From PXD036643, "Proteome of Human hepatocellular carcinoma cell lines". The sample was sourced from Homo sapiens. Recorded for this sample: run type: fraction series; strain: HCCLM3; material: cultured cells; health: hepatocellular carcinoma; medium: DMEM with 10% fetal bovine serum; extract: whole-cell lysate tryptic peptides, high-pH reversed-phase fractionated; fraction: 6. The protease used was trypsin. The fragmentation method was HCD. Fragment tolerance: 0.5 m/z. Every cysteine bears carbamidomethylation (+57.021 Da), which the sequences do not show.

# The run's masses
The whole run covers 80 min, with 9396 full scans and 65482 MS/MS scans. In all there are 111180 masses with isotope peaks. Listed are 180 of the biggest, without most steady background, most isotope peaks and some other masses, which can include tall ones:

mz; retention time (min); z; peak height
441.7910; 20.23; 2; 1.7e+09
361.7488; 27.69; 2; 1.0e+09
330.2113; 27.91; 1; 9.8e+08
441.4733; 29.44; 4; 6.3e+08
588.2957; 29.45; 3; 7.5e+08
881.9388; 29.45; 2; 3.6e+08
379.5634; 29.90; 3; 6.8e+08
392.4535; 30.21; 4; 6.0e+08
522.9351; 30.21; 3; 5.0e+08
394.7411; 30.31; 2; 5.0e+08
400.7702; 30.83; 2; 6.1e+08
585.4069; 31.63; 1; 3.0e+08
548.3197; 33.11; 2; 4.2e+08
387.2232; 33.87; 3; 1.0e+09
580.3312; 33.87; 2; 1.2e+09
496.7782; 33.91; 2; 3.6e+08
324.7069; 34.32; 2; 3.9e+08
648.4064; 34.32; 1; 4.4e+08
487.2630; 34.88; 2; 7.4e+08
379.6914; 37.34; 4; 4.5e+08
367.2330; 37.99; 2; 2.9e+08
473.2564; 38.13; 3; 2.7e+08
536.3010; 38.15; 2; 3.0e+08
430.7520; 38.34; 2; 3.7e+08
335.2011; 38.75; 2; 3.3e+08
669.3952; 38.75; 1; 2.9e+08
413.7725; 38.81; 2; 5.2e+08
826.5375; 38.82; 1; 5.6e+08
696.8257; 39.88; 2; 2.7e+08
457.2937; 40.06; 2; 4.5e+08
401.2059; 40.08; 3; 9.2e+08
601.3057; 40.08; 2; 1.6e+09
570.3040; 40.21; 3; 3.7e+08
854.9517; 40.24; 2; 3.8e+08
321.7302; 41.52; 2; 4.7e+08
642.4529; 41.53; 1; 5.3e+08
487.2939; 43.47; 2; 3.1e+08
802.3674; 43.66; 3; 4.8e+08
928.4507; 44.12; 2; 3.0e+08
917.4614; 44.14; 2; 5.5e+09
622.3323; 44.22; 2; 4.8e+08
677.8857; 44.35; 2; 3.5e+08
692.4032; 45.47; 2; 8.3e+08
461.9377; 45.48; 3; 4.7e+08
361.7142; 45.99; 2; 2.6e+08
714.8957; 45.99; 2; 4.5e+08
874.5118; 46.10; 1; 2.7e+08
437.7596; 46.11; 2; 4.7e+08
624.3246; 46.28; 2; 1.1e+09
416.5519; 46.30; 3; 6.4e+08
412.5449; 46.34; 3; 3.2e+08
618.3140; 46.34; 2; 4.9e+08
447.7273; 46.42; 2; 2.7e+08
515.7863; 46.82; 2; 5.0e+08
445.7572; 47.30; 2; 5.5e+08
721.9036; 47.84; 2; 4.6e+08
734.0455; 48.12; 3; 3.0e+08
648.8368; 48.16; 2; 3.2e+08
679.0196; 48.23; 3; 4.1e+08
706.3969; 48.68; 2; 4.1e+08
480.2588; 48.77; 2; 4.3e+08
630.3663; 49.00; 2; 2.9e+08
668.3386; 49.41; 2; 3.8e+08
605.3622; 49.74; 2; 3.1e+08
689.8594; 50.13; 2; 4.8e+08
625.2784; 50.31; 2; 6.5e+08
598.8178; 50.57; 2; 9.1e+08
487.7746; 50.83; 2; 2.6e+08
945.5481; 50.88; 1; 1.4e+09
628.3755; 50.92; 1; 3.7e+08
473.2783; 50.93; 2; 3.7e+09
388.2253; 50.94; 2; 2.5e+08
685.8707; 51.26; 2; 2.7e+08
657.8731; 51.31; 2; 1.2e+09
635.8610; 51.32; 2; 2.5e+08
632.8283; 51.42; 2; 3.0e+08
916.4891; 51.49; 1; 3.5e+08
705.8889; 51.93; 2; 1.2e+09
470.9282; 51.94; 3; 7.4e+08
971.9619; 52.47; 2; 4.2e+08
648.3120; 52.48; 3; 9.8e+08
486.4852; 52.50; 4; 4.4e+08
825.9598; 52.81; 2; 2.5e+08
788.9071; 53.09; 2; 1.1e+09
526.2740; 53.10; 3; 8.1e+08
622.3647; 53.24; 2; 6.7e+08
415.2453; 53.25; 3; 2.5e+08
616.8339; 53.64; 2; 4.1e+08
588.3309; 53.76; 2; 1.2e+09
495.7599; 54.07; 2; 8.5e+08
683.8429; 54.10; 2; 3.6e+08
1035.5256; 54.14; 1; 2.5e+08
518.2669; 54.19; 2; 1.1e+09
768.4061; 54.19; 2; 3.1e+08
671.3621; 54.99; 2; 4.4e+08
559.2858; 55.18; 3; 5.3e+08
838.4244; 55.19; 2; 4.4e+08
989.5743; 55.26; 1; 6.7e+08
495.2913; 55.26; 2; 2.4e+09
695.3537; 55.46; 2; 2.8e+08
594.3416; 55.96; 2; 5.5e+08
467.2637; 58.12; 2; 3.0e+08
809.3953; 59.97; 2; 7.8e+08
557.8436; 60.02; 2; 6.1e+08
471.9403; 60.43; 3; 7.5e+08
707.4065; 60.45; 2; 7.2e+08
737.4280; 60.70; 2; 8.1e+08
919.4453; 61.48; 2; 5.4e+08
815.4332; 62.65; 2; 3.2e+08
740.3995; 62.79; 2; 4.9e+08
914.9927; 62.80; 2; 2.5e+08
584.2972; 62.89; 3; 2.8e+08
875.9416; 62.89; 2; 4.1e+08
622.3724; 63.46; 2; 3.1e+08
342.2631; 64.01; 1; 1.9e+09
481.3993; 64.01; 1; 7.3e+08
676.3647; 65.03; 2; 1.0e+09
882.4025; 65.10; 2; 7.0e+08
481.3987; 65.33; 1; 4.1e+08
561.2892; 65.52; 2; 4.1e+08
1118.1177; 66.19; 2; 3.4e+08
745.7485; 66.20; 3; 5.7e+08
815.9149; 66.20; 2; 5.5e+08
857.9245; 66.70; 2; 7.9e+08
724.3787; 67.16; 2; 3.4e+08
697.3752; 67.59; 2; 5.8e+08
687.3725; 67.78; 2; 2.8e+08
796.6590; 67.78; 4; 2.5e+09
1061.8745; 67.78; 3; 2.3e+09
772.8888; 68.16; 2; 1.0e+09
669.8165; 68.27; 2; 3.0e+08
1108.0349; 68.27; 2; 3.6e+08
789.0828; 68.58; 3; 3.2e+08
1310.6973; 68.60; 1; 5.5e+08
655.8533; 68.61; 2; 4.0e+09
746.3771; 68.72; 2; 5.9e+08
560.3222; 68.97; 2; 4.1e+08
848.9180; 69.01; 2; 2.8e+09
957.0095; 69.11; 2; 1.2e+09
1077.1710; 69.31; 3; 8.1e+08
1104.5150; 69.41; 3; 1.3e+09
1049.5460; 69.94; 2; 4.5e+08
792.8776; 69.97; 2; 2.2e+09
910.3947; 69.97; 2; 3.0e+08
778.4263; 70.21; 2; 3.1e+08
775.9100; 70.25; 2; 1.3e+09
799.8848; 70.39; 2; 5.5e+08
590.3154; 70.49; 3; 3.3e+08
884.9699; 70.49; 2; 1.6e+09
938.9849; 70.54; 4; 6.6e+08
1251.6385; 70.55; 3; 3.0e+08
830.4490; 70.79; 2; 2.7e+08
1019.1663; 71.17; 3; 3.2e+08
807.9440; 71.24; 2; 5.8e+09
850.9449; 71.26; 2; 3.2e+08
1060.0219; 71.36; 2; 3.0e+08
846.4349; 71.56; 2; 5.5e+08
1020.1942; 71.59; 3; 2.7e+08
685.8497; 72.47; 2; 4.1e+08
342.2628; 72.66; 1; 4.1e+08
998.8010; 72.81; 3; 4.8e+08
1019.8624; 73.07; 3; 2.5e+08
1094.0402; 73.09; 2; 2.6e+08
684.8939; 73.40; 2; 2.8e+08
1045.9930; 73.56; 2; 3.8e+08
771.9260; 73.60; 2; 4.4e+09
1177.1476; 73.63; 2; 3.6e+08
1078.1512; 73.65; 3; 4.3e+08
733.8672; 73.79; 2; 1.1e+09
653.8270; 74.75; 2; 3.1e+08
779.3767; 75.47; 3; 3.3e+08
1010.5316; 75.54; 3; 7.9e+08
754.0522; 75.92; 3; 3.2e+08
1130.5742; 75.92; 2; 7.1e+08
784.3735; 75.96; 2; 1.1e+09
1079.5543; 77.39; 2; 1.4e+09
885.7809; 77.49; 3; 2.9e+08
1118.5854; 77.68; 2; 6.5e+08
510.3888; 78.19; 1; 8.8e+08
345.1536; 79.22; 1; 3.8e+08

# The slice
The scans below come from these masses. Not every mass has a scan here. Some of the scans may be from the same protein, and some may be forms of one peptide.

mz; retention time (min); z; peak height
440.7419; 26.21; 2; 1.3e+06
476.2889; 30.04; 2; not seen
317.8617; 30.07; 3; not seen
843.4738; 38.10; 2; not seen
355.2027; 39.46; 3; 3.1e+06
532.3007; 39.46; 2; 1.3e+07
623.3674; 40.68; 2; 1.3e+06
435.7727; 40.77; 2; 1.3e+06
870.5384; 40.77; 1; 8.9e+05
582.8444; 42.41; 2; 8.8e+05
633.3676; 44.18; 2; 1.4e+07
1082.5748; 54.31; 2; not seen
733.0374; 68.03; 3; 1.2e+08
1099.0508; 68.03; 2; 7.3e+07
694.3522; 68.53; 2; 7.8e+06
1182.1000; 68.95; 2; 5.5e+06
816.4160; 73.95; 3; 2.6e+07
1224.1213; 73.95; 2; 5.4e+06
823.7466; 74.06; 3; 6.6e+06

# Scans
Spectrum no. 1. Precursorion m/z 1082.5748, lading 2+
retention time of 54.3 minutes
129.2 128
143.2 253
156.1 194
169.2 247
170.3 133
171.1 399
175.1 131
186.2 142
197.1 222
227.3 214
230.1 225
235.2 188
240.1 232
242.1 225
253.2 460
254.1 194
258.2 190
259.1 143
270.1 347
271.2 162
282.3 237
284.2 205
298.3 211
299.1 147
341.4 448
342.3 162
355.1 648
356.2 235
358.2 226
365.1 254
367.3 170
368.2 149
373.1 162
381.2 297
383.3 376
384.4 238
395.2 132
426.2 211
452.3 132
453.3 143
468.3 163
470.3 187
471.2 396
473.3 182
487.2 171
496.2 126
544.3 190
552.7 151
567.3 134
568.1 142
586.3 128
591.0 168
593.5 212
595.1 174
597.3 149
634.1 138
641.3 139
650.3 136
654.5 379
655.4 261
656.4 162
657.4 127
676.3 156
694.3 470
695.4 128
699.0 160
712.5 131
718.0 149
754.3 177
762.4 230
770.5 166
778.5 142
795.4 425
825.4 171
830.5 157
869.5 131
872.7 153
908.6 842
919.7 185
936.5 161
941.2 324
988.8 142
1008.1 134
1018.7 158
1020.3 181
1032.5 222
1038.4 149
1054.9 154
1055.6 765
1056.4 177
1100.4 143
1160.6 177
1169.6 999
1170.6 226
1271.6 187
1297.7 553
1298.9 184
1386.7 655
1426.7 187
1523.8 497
Proposed peptide: AVLGANDPEKNFLTTAIRPH (almost certain)
Source protein: Sterol-4-alpha-carboxylate 3-dehydrogenase, decarboxylating (NSDHL, Q15738)
Ion assignments:
m/z 143.2: a(2)
m/z 156.1: y(1)
m/z 171.1: b(2)
m/z 235.2: y(2)-H2O
m/z 253.2: y(2)
m/z 284.2: b(3)
m/z 341.4: b(4)
m/z 593.5: y(5)
m/z 641.3: b(7)
m/z 694.3: y(6)
m/z 695.4: y(6) isotope
m/z 762.4: y(13)++
m/z 795.4: y(7)
m/z 908.6: y(8)
m/z 941.2: y(17)++
m/z 1055.6: y(9)
m/z 1169.6: y(10)
m/z 1170.6: y(10) isotope
m/z 1297.7: y(11)
m/z 1426.7: y(12)
m/z 1523.8: y(13)

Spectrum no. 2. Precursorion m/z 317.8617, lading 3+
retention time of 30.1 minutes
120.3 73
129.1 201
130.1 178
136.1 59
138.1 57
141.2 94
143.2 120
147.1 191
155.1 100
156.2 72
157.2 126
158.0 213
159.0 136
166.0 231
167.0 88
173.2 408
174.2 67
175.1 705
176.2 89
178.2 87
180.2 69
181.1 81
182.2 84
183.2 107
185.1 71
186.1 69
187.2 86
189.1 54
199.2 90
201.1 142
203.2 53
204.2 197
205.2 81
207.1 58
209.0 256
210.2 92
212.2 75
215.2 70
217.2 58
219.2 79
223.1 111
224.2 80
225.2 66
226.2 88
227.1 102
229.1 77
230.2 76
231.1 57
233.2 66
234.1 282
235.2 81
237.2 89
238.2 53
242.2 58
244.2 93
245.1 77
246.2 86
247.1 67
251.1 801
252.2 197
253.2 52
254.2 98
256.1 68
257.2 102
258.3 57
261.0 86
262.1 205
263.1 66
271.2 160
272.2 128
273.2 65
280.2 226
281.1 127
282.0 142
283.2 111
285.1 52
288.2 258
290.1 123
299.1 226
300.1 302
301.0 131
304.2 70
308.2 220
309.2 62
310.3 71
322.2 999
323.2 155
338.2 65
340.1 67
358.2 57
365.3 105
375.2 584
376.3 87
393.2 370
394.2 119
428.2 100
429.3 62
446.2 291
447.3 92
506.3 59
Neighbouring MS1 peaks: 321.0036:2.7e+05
Proposed peptide: IHAALASLR (almost certain)
Source protein: Tetratricopeptide repeat protein 39C (TTC39C, Q8N584)
Ion assignments:
m/z 175.1: y(1)
m/z 223.1: a(2)
m/z 251.1: b(2)
m/z 288.2: y(2)
m/z 304.2: b(3)-H2O
m/z 322.2: b(3)
m/z 375.2: y(3)
m/z 376.3: y(3) isotope
m/z 393.2: b(4)
m/z 394.2: b(4) isotope
m/z 446.2: y(4)
m/z 447.3: y(4) isotope
m/z 506.3: b(5)

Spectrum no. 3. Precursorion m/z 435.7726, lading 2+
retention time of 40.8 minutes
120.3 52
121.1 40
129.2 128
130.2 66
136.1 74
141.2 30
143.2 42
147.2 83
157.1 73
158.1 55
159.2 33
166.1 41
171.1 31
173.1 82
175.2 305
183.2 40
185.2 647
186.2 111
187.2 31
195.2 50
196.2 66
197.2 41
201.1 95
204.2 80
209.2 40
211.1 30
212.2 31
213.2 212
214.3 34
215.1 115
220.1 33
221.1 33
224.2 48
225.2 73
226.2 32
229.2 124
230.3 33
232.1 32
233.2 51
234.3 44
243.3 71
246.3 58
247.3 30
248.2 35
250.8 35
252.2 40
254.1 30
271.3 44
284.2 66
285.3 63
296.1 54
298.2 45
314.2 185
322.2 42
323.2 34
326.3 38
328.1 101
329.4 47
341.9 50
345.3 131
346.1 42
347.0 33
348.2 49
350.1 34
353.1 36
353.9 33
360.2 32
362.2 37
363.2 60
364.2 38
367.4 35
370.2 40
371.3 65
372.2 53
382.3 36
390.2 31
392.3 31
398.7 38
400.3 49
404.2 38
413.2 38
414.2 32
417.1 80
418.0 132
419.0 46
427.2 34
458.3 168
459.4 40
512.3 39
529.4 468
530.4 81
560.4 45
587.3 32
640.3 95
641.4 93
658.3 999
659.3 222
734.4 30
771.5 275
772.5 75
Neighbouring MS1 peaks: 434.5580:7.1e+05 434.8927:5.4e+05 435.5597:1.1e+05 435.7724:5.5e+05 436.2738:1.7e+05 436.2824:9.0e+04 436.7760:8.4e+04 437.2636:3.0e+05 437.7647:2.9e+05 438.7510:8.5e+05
Proposed peptide: VLEALVAR (almost certain)
Source protein: U5 small nuclear ribonucleoprotein 200 kDa helicase (SNRNP200, O75643)
Ion assignments:
m/z 157.1: y(1)-H2O
m/z 175.2: y(1)
m/z 185.2: a(2)
m/z 195.2: b(2)-H2O
m/z 213.2: b(2)
m/z 229.2: y(2)-NH3
m/z 246.3: y(2)
m/z 314.2: a(3)
m/z 328.1: y(3)-NH3
m/z 345.3: y(3)
m/z 413.2: b(4)
m/z 458.3: y(4)
m/z 459.4: y(4) isotope
m/z 512.3: y(5)-NH3
m/z 529.4: y(5)
m/z 530.4: y(5) isotope
m/z 640.3: y(6)-H2O
m/z 658.3: y(6)
m/z 659.3: y(6) isotope
m/z 771.5: y(7)
m/z 772.5: y(7) isotope

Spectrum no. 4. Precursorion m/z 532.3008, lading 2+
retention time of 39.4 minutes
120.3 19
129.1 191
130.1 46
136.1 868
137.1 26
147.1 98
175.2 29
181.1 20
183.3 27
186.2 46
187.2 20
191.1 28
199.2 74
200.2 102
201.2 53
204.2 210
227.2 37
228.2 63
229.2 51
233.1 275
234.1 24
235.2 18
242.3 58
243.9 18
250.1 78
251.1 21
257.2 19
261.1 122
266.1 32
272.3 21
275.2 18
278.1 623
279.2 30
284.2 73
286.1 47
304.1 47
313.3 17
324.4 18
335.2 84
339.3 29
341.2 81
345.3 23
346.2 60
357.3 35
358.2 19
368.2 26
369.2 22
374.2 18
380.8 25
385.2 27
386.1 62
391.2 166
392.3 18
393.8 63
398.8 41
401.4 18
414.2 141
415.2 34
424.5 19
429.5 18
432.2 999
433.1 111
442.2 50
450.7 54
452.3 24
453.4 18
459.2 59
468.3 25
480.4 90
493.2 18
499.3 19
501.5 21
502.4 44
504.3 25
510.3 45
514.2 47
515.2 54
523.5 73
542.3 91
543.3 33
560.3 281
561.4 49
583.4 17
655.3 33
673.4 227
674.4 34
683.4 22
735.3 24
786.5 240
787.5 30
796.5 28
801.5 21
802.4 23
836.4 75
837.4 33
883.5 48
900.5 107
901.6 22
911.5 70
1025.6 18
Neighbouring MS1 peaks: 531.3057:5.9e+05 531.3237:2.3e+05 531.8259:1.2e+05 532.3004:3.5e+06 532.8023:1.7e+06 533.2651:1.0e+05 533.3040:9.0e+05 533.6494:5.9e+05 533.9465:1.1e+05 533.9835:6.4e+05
Proposed peptide: YNLLKPMGK (almost certain)
Source protein: Synaptic vesicle membrane protein VAT-1 homolog (VAT1, Q99536)
Ion assignments:
m/z 129.1: y(1)-H2O
m/z 147.1: y(1)
m/z 204.2: y(2)
m/z 250.1: a(2)
m/z 261.1: b(2)-NH3
m/z 278.1: b(2)
m/z 335.2: y(3)
m/z 374.2: b(3)-NH3
m/z 391.2: b(3)
m/z 392.3: b(3) isotope
m/z 414.2: y(4)-H2O
m/z 432.2: y(4)
m/z 433.1: y(4) isotope
m/z 504.3: b(4)
m/z 542.3: y(5)-H2O
m/z 560.3: y(5)
m/z 561.4: y(5) isotope
m/z 673.4: y(6)
m/z 674.4: y(6) isotope
m/z 786.5: y(7)
m/z 787.5: y(7) isotope
m/z 883.5: y(8)-NH3
m/z 900.5: y(8)
m/z 901.6: y(8) isotope

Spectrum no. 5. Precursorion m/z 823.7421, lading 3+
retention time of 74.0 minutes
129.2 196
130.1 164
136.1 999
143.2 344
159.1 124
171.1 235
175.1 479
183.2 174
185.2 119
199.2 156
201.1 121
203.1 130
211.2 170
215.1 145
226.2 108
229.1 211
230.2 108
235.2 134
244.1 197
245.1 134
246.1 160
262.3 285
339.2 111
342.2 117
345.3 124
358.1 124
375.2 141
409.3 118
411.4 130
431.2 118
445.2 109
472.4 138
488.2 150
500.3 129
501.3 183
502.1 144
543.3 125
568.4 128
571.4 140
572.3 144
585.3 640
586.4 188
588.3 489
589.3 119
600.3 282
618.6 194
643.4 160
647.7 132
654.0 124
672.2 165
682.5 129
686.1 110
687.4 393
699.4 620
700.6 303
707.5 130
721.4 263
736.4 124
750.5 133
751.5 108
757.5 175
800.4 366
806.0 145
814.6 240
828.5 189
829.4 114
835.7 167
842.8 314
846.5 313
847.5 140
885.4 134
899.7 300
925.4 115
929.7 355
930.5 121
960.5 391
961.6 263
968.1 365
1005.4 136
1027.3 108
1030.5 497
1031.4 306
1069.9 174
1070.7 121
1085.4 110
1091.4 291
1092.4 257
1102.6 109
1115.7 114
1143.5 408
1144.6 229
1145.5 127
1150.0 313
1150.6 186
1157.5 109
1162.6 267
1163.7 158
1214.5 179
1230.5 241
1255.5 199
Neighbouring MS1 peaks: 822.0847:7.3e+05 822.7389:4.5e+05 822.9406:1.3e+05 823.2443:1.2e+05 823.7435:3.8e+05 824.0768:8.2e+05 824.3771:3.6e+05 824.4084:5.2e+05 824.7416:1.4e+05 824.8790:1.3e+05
Proposed peptide: AVCGFHLGYLDGEVELVSGVVAR with a sodium ion in place of a proton (+21.982 Da) (unlocalised) (highly likely)
Source protein: Synaptic vesicle membrane protein VAT-1 homolog (VAT1, Q99536)
Ion assignments:
m/z 136.1: imm Y
m/z 143.2: a(2)
m/z 171.1: b(2)
m/z 175.1: y(1)
m/z 229.1: y(2)-NH3
m/z 246.1: y(2)
m/z 345.3: y(3)
m/z 501.3: y(5)
m/z 588.3: y(6)
m/z 589.3: y(6) isotope
m/z 672.2: b(6)
m/z 687.4: y(7)
m/z 721.4: b(13)++
m/z 800.4: y(8)
m/z 814.6: y(15)++
m/z 842.8: y(16)++
m/z 899.7: y(17)++
m/z 929.7: y(9)
m/z 930.5: y(9) isotope
m/z 968.1: y(18)++
m/z 1005.4: b(9)
m/z 1069.9: y(20)++
m/z 1150.0: y(21)++
m/z 1157.5: y(11)
m/z 1255.5: b(11)

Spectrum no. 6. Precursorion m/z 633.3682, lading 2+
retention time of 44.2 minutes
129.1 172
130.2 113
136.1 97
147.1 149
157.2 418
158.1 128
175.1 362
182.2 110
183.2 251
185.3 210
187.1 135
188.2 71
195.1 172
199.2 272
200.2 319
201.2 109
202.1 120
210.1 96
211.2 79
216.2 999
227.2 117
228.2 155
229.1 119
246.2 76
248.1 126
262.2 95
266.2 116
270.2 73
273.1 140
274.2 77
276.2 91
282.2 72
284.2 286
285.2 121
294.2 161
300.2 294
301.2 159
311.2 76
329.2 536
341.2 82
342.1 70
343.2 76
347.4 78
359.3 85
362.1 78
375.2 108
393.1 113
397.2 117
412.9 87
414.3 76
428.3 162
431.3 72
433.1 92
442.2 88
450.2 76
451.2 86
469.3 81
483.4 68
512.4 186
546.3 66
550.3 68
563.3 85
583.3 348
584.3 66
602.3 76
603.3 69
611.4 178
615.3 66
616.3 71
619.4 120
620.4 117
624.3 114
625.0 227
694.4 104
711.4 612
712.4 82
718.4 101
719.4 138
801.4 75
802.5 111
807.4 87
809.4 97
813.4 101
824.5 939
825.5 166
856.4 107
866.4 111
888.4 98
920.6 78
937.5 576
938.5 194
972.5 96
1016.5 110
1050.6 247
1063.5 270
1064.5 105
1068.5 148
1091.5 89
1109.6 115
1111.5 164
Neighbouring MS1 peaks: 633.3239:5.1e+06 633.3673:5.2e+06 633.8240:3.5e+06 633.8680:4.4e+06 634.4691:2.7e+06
Proposed peptide: TNLLLQAHLSR (almost certain)
Source protein: U5 small nuclear ribonucleoprotein 200 kDa helicase (SNRNP200, O75643)
Ion assignments:
m/z 157.2: y(1)-H2O
m/z 175.1: y(1)
m/z 216.2: b(2)
m/z 262.2: y(2)
m/z 311.2: b(3)-H2O
m/z 329.2: b(3)
m/z 375.2: y(3)
m/z 412.9: y(7)++
m/z 414.3: a(4)
m/z 442.2: b(4)
m/z 469.3: y(8)++
m/z 512.4: y(4)
m/z 546.3: b(10)++
m/z 583.3: y(5)
m/z 584.3: y(5) isotope
m/z 624.3: precursor-H2O++
m/z 694.4: y(6)-NH3
m/z 711.4: y(6)
m/z 712.4: y(6) isotope
m/z 824.5: y(7)
m/z 825.5: y(7) isotope
m/z 920.6: y(8)-NH3
m/z 937.5: y(8)
m/z 938.5: y(8) isotope
m/z 1050.6: y(9)

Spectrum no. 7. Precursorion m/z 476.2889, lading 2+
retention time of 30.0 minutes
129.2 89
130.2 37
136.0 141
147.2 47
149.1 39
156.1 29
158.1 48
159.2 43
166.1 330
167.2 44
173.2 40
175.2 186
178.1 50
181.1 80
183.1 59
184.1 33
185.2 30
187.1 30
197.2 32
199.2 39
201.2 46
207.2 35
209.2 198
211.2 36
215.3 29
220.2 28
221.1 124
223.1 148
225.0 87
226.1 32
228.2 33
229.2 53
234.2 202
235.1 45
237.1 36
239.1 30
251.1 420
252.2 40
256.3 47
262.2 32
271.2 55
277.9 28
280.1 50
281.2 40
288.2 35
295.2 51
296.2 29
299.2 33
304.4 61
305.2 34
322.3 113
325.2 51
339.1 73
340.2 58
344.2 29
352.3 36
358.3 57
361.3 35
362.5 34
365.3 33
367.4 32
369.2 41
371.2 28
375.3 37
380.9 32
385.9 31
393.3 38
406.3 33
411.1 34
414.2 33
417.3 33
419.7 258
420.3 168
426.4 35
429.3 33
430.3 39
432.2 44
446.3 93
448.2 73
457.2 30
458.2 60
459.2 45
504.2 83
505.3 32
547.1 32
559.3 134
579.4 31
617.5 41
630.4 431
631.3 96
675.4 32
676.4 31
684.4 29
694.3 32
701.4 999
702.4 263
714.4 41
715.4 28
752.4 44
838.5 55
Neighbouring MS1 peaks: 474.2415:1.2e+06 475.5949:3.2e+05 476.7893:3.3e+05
Same neutral mass as scan 2, at another charge and at about the same time. The peaks in common include that scan's b(2), b(3), y(1), y(2) and y(4).
Proposed peptide: IHAALASLR (almost certain)
Source protein: Tetratricopeptide repeat protein 39C (TTC39C, Q8N584)
Ion assignments:
m/z 158.1: y(1)-NH3
m/z 175.2: y(1)
m/z 223.1: a(2)
m/z 234.2: b(2)-NH3
m/z 251.1: b(2)
m/z 288.2: y(2)
m/z 322.3: b(3)
m/z 419.7: y(8)++
m/z 429.3: y(4)-NH3
m/z 446.3: y(4)
m/z 559.3: y(5)
m/z 630.4: y(6)
m/z 631.3: y(6) isotope
m/z 684.4: y(7)-NH3
m/z 701.4: y(7)
m/z 702.4: y(7) isotope
m/z 838.5: y(8)

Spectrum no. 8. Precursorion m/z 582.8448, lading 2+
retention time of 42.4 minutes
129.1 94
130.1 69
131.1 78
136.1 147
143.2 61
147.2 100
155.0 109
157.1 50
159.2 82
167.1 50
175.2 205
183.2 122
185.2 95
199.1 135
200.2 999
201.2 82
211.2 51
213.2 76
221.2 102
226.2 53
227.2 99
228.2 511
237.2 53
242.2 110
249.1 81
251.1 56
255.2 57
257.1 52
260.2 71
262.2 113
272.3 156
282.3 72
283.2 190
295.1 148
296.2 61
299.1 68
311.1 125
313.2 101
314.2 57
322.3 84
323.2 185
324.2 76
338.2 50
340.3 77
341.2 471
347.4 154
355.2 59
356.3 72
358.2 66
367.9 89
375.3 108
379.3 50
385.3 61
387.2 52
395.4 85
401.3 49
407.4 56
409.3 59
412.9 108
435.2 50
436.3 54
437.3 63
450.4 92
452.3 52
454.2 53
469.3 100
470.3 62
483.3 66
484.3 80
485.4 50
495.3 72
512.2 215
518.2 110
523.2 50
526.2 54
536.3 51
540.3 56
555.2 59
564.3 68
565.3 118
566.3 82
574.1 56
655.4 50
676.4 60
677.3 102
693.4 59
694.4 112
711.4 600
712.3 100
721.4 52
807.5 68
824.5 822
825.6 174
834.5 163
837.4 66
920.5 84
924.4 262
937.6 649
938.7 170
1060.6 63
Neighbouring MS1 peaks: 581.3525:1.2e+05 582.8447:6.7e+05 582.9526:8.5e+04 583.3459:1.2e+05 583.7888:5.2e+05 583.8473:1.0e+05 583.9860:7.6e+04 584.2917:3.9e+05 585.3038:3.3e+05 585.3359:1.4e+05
Against scan 6, the neutral mass is about 101.05 Da lighter. Shared peaks include scan 6's y(2), y(3), y(4), y(6), y(7), y(7)++, y(8) and y(8)++. Shifted by that mass: scan 6's b(3) to 228.2 (b(2) here), b(4) to 341.2 (b(3) here).
Proposed peptide: NLLLQAHLSR (almost certain)
Source protein: U5 small nuclear ribonucleoprotein 200 kDa helicase (SNRNP200, O75643)
Ion assignments:
m/z 157.1: y(1)-H2O
m/z 175.2: y(1)
m/z 200.2: a(2)
m/z 211.2: b(2)-NH3
m/z 228.2: b(2)
m/z 262.2: y(2)
m/z 313.2: a(3)
m/z 323.2: b(3)-H2O
m/z 341.2: b(3)
m/z 358.2: y(3)-NH3
m/z 375.3: y(3)
m/z 412.9: y(7)++
m/z 436.3: b(4)-H2O
m/z 437.3: b(4)-NH3
m/z 454.2: b(4)
m/z 469.3: y(8)++
m/z 495.3: y(4)-NH3
m/z 512.2: y(4)
m/z 564.3: b(5)-H2O
m/z 565.3: y(5)-H2O or b(5)-NH3
m/z 693.4: y(6)-H2O
m/z 694.4: y(6)-NH3
m/z 711.4: y(6)
m/z 712.3: y(6) isotope
m/z 807.5: y(7)-NH3
m/z 824.5: y(7)
m/z 825.6: y(7) isotope
m/z 920.5: y(8)-NH3
m/z 937.6: y(8)
m/z 938.7: y(8) isotope

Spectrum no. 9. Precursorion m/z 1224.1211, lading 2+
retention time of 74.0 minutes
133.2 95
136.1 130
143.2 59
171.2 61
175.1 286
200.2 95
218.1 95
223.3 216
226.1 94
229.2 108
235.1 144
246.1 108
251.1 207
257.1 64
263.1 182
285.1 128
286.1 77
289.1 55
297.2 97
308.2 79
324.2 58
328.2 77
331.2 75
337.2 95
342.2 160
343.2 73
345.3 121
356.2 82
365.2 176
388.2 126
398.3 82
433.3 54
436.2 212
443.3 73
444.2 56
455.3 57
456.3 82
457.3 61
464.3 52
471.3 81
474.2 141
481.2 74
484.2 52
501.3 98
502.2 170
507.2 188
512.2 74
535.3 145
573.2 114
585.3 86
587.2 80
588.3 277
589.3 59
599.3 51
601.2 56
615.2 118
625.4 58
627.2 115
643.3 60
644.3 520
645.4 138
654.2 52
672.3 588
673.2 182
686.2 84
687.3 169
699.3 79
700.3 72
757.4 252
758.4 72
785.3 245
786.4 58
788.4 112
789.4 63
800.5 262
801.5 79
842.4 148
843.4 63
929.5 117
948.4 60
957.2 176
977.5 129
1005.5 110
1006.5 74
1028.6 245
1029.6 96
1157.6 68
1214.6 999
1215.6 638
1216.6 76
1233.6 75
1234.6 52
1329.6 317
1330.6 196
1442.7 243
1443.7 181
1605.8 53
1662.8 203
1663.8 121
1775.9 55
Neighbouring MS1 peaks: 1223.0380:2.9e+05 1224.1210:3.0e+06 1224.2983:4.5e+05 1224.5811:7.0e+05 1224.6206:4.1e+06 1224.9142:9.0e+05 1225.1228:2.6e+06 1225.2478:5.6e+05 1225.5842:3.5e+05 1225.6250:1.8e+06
Compared with scan 5, this peptide measures about 21.98 Da lighter. The peaks in common include scan 5's y(2), y(3), y(5), y(6), y(7), y(8), y(9) and y(11). Shifted by that mass, divided by the ion's charge: scan 5's b(11) to 1233.6, y(18)++ to 957.2.
Proposed peptide: AVCGFHLGYLDGEVELVSGVVAR (almost certain)
Source protein: Synaptic vesicle membrane protein VAT-1 homolog (VAT1, Q99536)
Ion assignments:
m/z 136.1: imm Y
m/z 143.2: a(2)
m/z 171.2: b(2)
m/z 175.1: y(1)
m/z 229.2: y(2)-NH3
m/z 246.1: y(2)
m/z 328.2: y(3)-NH3
m/z 331.2: b(3)
m/z 345.3: y(3)
m/z 388.2: b(4)
m/z 484.2: y(5)-NH3
m/z 501.3: y(5)
m/z 507.2: a(5)
m/z 535.3: b(5)
m/z 588.3: y(6)
m/z 589.3: y(6) isotope
m/z 644.3: a(6)
m/z 654.2: b(6)-H2O
m/z 672.3: b(6)
m/z 673.2: b(6) isotope
m/z 687.3: y(7)
m/z 757.4: a(7)
m/z 785.3: b(7)
m/z 786.4: b(7) isotope
m/z 800.5: y(8)
m/z 801.5: y(8) isotope
m/z 842.4: b(8)
m/z 843.4: b(8) isotope
m/z 929.5: y(9)
m/z 957.2: y(18)++
m/z 977.5: a(9)
m/z 1005.5: b(9)
m/z 1006.5: b(9) isotope
m/z 1028.6: y(10)
m/z 1029.6: y(10) isotope
m/z 1157.6: y(11)
m/z 1214.6: y(12)
m/z 1233.6: b(11)
m/z 1234.6: b(11) isotope
m/z 1329.6: y(13)
m/z 1330.6: y(13) isotope
m/z 1442.7: y(14)
m/z 1443.7: y(14) isotope
m/z 1605.8: y(15)
m/z 1662.8: y(16)
m/z 1663.8: y(16) isotope
m/z 1775.9: y(17)

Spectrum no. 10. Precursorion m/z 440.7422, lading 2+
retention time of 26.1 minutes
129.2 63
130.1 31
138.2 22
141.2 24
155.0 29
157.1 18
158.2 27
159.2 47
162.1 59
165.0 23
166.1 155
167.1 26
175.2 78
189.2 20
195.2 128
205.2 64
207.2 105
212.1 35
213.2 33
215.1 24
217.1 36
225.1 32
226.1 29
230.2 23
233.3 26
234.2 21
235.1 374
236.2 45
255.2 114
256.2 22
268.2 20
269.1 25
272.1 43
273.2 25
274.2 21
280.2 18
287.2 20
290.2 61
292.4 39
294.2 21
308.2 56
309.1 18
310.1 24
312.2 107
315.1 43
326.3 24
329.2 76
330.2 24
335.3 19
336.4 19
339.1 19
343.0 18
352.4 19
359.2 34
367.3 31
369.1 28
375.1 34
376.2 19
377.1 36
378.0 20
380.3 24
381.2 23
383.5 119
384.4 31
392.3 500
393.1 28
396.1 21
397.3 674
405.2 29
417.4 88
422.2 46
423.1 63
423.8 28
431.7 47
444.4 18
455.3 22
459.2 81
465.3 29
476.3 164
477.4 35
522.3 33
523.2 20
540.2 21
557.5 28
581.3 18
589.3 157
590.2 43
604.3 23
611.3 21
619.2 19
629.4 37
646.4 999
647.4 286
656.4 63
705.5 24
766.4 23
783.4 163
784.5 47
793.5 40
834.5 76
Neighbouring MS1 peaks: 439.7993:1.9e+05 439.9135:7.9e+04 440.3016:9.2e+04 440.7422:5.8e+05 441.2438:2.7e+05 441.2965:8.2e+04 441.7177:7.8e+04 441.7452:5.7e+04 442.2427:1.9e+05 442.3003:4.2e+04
Proposed peptide: PHGIFGPR (almost certain)
Source protein: Sterol-4-alpha-carboxylate 3-dehydrogenase, decarboxylating (NSDHL, Q15738)
Ion assignments:
m/z 175.2: y(1)
m/z 207.2: a(2)
m/z 217.1: b(2)-H2O
m/z 235.1: b(2)
m/z 255.2: y(2)-NH3
m/z 272.1: y(2)
m/z 312.2: y(3)-NH3
m/z 329.2: y(3)
m/z 392.3: y(7)++
m/z 405.2: b(4)
m/z 459.2: y(4)-NH3
m/z 476.3: y(4)
m/z 477.4: y(4) isotope
m/z 589.3: y(5)
m/z 590.2: y(5) isotope
m/z 646.4: y(6)
m/z 647.4: y(6) isotope
m/z 766.4: y(7)-NH3
m/z 783.4: y(7)
m/z 784.5: y(7) isotope

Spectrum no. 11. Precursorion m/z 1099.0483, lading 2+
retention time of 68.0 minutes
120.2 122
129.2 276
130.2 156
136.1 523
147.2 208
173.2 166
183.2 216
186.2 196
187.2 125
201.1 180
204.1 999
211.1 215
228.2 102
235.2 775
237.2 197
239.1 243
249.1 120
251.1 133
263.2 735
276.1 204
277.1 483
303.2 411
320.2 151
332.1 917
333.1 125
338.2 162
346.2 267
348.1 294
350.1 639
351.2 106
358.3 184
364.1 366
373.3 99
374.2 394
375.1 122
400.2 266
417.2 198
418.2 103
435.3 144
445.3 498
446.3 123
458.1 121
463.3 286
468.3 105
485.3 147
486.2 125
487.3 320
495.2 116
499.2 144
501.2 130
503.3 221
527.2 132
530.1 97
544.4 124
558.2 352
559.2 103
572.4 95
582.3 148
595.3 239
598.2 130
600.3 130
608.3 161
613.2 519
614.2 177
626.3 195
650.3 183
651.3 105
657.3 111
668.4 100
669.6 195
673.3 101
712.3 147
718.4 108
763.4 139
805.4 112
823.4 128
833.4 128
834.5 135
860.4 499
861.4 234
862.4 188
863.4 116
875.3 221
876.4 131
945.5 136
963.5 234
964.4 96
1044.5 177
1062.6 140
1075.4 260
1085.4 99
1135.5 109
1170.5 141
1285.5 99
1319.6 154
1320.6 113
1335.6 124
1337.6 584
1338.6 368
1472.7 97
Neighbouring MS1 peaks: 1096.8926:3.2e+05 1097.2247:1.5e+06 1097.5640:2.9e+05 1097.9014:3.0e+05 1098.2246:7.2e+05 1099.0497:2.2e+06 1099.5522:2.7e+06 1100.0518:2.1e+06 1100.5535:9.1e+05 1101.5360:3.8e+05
Proposed peptide: VYSIYVHTVCDPLFEAVGK (almost certain)
Source protein: Caveolin-1 (CAV1, Q03135)
Ion assignments:
m/z 120.2: imm F
m/z 136.1: imm Y
m/z 147.2: y(1)
m/z 186.2: y(2)-H2O
m/z 204.1: y(2)
m/z 235.2: a(2)
m/z 263.2: b(2)
m/z 303.2: y(3)
m/z 332.1: b(3)-H2O
m/z 350.1: b(3)
m/z 351.2: b(3) isotope
m/z 374.2: y(4)
m/z 375.1: y(4) isotope
m/z 435.3: a(4)
m/z 463.3: b(4)
m/z 503.3: y(5)
m/z 598.2: a(5)
m/z 608.3: b(5)-H2O
m/z 626.3: b(5)
m/z 650.3: y(6)
m/z 668.4: y(12)++
m/z 763.4: y(7)
m/z 834.5: a(7)
m/z 860.4: y(8)
m/z 861.4: y(8) isotope
m/z 862.4: b(7)
m/z 863.4: b(7) isotope
m/z 945.5: b(8)-H2O
m/z 963.5: b(8)
m/z 964.4: b(8) isotope
m/z 1044.5: b(9)-H2O
m/z 1062.6: b(9)
m/z 1135.5: y(10)
m/z 1319.6: b(11)-H2O
m/z 1320.6: b(11)-H2O isotope
m/z 1335.6: y(12)
m/z 1337.6: b(11)
m/z 1338.6: b(11) isotope
m/z 1472.7: y(13)

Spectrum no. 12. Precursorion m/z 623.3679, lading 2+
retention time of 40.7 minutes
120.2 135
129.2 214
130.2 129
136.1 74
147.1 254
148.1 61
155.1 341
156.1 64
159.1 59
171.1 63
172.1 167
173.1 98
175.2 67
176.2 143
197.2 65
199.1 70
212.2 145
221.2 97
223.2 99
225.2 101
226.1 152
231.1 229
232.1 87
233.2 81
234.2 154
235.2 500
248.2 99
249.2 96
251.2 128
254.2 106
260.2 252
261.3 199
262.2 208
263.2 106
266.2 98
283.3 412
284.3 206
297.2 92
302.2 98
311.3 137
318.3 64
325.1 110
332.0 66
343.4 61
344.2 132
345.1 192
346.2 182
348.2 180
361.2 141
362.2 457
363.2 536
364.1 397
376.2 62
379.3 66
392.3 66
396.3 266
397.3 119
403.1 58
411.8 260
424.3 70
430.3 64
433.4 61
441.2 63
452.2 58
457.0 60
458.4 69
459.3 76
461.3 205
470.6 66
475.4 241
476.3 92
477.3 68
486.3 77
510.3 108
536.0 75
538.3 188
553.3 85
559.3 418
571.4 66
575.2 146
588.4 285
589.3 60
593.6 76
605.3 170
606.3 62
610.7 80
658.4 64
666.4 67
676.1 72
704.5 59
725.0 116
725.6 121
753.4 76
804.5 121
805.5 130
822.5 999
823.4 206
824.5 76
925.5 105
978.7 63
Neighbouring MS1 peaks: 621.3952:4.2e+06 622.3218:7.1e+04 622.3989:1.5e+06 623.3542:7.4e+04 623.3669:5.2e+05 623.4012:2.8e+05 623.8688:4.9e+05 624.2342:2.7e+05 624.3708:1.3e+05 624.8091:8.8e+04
Proposed peptide: LGPGVPHIINTK (almost certain)
Source protein: DNA-directed RNA polymerase I subunit RPA49 (POLR1E, Q9GZS1)
Ion assignments:
m/z 147.1: y(1)
m/z 171.1: b(2)
m/z 231.1: y(2)-NH3
m/z 248.2: y(2)
m/z 297.2: a(4)
m/z 325.1: b(4)
m/z 344.2: y(3)-H2O
m/z 362.2: y(3)
m/z 363.2: y(6)++
m/z 396.3: a(5)
m/z 411.8: y(7)++
m/z 424.3: b(5)
m/z 461.3: y(8)++
m/z 475.4: y(4)
m/z 476.3: y(4) isotope
m/z 538.3: y(10)++
m/z 571.4: y(5)-NH3
m/z 588.4: y(5)
m/z 589.3: y(5) isotope
m/z 658.4: b(7)
m/z 753.4: b(8)-H2O
m/z 804.5: y(7)-H2O
m/z 805.5: y(7)-NH3
m/z 822.5: y(7)
m/z 823.4: y(7) isotope
m/z 978.7: y(9)

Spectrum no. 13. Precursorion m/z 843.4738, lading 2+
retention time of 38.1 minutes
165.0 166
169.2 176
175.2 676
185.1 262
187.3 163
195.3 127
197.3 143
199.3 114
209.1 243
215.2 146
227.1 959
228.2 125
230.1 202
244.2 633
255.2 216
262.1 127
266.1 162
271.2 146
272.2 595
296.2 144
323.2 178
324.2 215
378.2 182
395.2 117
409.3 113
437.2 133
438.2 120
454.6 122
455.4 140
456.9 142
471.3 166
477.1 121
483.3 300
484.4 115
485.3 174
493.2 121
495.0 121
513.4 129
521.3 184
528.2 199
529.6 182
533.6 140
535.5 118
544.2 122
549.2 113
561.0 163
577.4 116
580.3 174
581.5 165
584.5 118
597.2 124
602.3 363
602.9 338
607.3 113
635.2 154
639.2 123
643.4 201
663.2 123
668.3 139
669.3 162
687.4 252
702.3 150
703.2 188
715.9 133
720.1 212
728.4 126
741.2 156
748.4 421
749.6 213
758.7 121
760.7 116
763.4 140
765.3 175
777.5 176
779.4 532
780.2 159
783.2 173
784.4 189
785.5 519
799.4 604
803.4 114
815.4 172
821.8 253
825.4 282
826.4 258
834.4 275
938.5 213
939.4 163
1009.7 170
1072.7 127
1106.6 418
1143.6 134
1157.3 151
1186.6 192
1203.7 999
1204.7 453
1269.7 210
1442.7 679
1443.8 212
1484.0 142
Proposed peptide: SRPAAPPAPGPGQLTLR (almost certain)
Source protein: Synaptic vesicle membrane protein VAT-1 homolog (VAT1, Q99536)
Ion assignments:
m/z 175.2: y(1)
m/z 227.1: b(2)-NH3
m/z 244.2: b(2)
m/z 271.2: y(2)-NH3
m/z 323.2: b(3)-H2O
m/z 324.2: b(3)-NH3
m/z 395.2: b(4)-NH3
m/z 455.4: a(5)
m/z 483.3: b(5)
m/z 484.4: b(5) isotope
m/z 485.3: y(4)-NH3
m/z 580.3: b(6)
m/z 602.3: y(12)++
m/z 687.4: y(6)
m/z 748.4: b(8)
m/z 749.6: b(8) isotope
m/z 784.4: y(7)
m/z 834.4: precursor-H2O++
m/z 938.5: y(9)
m/z 939.4: y(9) isotope
m/z 1009.7: y(10)
m/z 1106.6: y(11)
m/z 1186.6: y(12)-NH3
m/z 1203.7: y(12)
m/z 1204.7: y(12) isotope
m/z 1442.7: y(15)
m/z 1443.8: y(15) isotope

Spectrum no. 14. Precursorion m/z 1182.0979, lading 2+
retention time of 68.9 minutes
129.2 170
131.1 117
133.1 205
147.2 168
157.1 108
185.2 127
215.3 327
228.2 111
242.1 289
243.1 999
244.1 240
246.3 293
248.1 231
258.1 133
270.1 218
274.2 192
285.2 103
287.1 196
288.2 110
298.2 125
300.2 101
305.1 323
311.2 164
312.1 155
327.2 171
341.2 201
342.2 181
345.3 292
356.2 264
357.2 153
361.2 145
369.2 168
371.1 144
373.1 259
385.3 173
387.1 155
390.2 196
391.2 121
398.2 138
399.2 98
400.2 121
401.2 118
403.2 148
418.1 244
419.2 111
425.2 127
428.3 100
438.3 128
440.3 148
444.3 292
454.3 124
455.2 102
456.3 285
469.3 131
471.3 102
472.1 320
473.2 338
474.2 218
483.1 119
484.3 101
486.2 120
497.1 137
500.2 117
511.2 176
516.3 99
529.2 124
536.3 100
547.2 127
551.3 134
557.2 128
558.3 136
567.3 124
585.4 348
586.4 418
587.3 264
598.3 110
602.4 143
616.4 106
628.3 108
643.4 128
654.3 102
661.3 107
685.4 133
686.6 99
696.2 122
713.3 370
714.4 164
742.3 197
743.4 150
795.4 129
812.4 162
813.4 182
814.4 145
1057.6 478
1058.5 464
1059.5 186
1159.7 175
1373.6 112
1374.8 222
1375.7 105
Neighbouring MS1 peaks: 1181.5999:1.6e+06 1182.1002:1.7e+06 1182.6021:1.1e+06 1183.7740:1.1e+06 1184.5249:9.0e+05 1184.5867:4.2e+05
Proposed peptide: IELCSGLSEGGTTPSMGVLQVVK picked at isotope +1 (highly likely)
Source protein: Copper homeostasis protein cutC homolog (CUTC, Q9NTM9)
Ion assignments:
m/z 147.2: y(1)
m/z 215.3: a(2)
m/z 228.2: y(2)-H2O
m/z 243.1: b(2)
m/z 246.3: y(2)
m/z 327.2: y(3)-H2O
m/z 345.3: y(3)
m/z 356.2: b(3)
m/z 456.3: y(4)-NH3
m/z 473.2: y(4)
m/z 516.3: b(4)
m/z 585.4: b(5)-H2O
m/z 586.4: y(5)
m/z 685.4: y(6)
m/z 795.4: y(16)++
m/z 1057.6: y(10)
m/z 1373.6: y(14)

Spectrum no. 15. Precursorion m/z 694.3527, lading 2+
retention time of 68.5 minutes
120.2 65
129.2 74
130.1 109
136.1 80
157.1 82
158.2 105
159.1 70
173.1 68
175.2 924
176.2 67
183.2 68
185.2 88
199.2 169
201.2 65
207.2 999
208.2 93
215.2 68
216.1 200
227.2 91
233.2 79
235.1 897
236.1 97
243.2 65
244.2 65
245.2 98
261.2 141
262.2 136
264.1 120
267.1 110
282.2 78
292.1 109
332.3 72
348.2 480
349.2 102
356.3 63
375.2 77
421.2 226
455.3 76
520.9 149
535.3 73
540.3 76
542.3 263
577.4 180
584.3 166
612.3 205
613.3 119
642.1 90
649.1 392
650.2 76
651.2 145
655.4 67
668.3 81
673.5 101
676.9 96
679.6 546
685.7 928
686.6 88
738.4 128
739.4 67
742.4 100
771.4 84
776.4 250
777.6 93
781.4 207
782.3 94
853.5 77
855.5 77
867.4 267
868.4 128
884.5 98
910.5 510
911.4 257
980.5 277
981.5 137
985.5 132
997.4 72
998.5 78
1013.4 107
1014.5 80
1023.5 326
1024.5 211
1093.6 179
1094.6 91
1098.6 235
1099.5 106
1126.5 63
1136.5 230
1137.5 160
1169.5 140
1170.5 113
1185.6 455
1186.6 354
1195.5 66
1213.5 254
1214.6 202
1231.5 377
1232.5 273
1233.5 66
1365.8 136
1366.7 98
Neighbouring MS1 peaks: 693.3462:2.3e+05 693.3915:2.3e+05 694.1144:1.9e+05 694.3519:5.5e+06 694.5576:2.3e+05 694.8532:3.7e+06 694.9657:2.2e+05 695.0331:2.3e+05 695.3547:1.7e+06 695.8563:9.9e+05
Proposed peptide: SFLIEIQCISR with a sodium ion in place of a proton (+21.982 Da) (unlocalised) (highly likely)
Source protein: Caveolin-1 (CAV1, Q03135)
Ion assignments:
m/z 120.2: imm F
m/z 157.1: y(1)-H2O
m/z 175.2: y(1)
m/z 207.2: a(2)
m/z 235.1: b(2)
m/z 245.2: y(2)-NH3
m/z 262.2: y(2)
m/z 332.3: y(5)++
m/z 348.2: b(3)
m/z 375.2: y(3)
m/z 455.3: y(7)-H2O++
m/z 520.9: y(8)++
m/z 535.3: y(4)
m/z 577.4: y(9)++
m/z 584.3: a(5)
m/z 612.3: b(5)
m/z 685.7: precursor-H2O++
m/z 776.4: y(6)
m/z 777.6: y(6) isotope
m/z 853.5: b(7)
m/z 910.5: y(7)-NH3
m/z 911.4: y(7)-NH3 isotope
m/z 985.5: a(8)
m/z 1013.4: b(8)
m/z 1014.5: b(8) isotope
m/z 1023.5: y(8)-NH3
m/z 1024.5: y(8)-NH3 isotope
m/z 1098.6: a(9)
m/z 1126.5: b(9)
m/z 1195.5: b(10)-H2O
m/z 1213.5: b(10)
m/z 1214.6: b(10) isotope

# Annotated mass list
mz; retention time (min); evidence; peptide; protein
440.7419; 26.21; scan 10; PHGIFGPR; NSDHL
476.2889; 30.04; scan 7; IHAALASLR; TTC39C
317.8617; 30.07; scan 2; IHAALASLR; TTC39C
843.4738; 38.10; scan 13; SRPAAPPAPGPGQLTLR; VAT1
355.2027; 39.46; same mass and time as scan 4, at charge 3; YNLLKPMGK; VAT1
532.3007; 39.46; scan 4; YNLLKPMGK; VAT1
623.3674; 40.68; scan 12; LGPGVPHIINTK; POLR1E
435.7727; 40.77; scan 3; VLEALVAR; SNRNP200
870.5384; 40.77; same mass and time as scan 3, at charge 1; VLEALVAR; SNRNP200
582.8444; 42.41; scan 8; NLLLQAHLSR; SNRNP200
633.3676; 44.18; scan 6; TNLLLQAHLSR; SNRNP200
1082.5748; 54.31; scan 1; AVLGANDPEKNFLTTAIRPH; NSDHL
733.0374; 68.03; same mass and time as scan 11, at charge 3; VYSIYVHTVCDPLFEAVGK; CAV1
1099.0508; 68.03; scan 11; VYSIYVHTVCDPLFEAVGK; CAV1
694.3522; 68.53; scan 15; SFLIEIQCISR plus a sodium ion in place of a proton (+21.982 Da), site not determined; CAV1
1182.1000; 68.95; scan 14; IELCSGLSEGGTTPSMGVLQVVK picked at isotope +1; CUTC
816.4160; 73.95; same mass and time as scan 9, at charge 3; AVCGFHLGYLDGEVELVSGVVAR; VAT1
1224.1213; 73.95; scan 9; AVCGFHLGYLDGEVELVSGVVAR; VAT1
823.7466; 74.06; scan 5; AVCGFHLGYLDGEVELVSGVVAR + a sodium ion in place of a proton (+21.982 Da) (site open); VAT1

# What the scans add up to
- Scans 1 and 10: 2 peptides of Sterol-4-alpha-carboxylate 3-dehydrogenase, decarboxylating (NSDHL, Q15738). These scans cover residues 182-207 of its 373 residues.
- Scans 3, 6 and 8: 3 peptides of U5 small nuclear ribonucleoprotein 200 kDa helicase (SNRNP200, O75643). These scans cover residues 627-634 and 1891-1901 of its 2136 residues.
- Scans 4, 5, 9 and 13: 3 peptides of Synaptic vesicle membrane protein VAT-1 homolog (VAT1, Q99536). These scans cover residues 66-82, 273-281 and 322-344 of its 393 residues.
- Scans 11 and 15: 2 peptides of Caveolin-1 (CAV1, Q03135). These scans cover residues 136-165 of its 178 residues.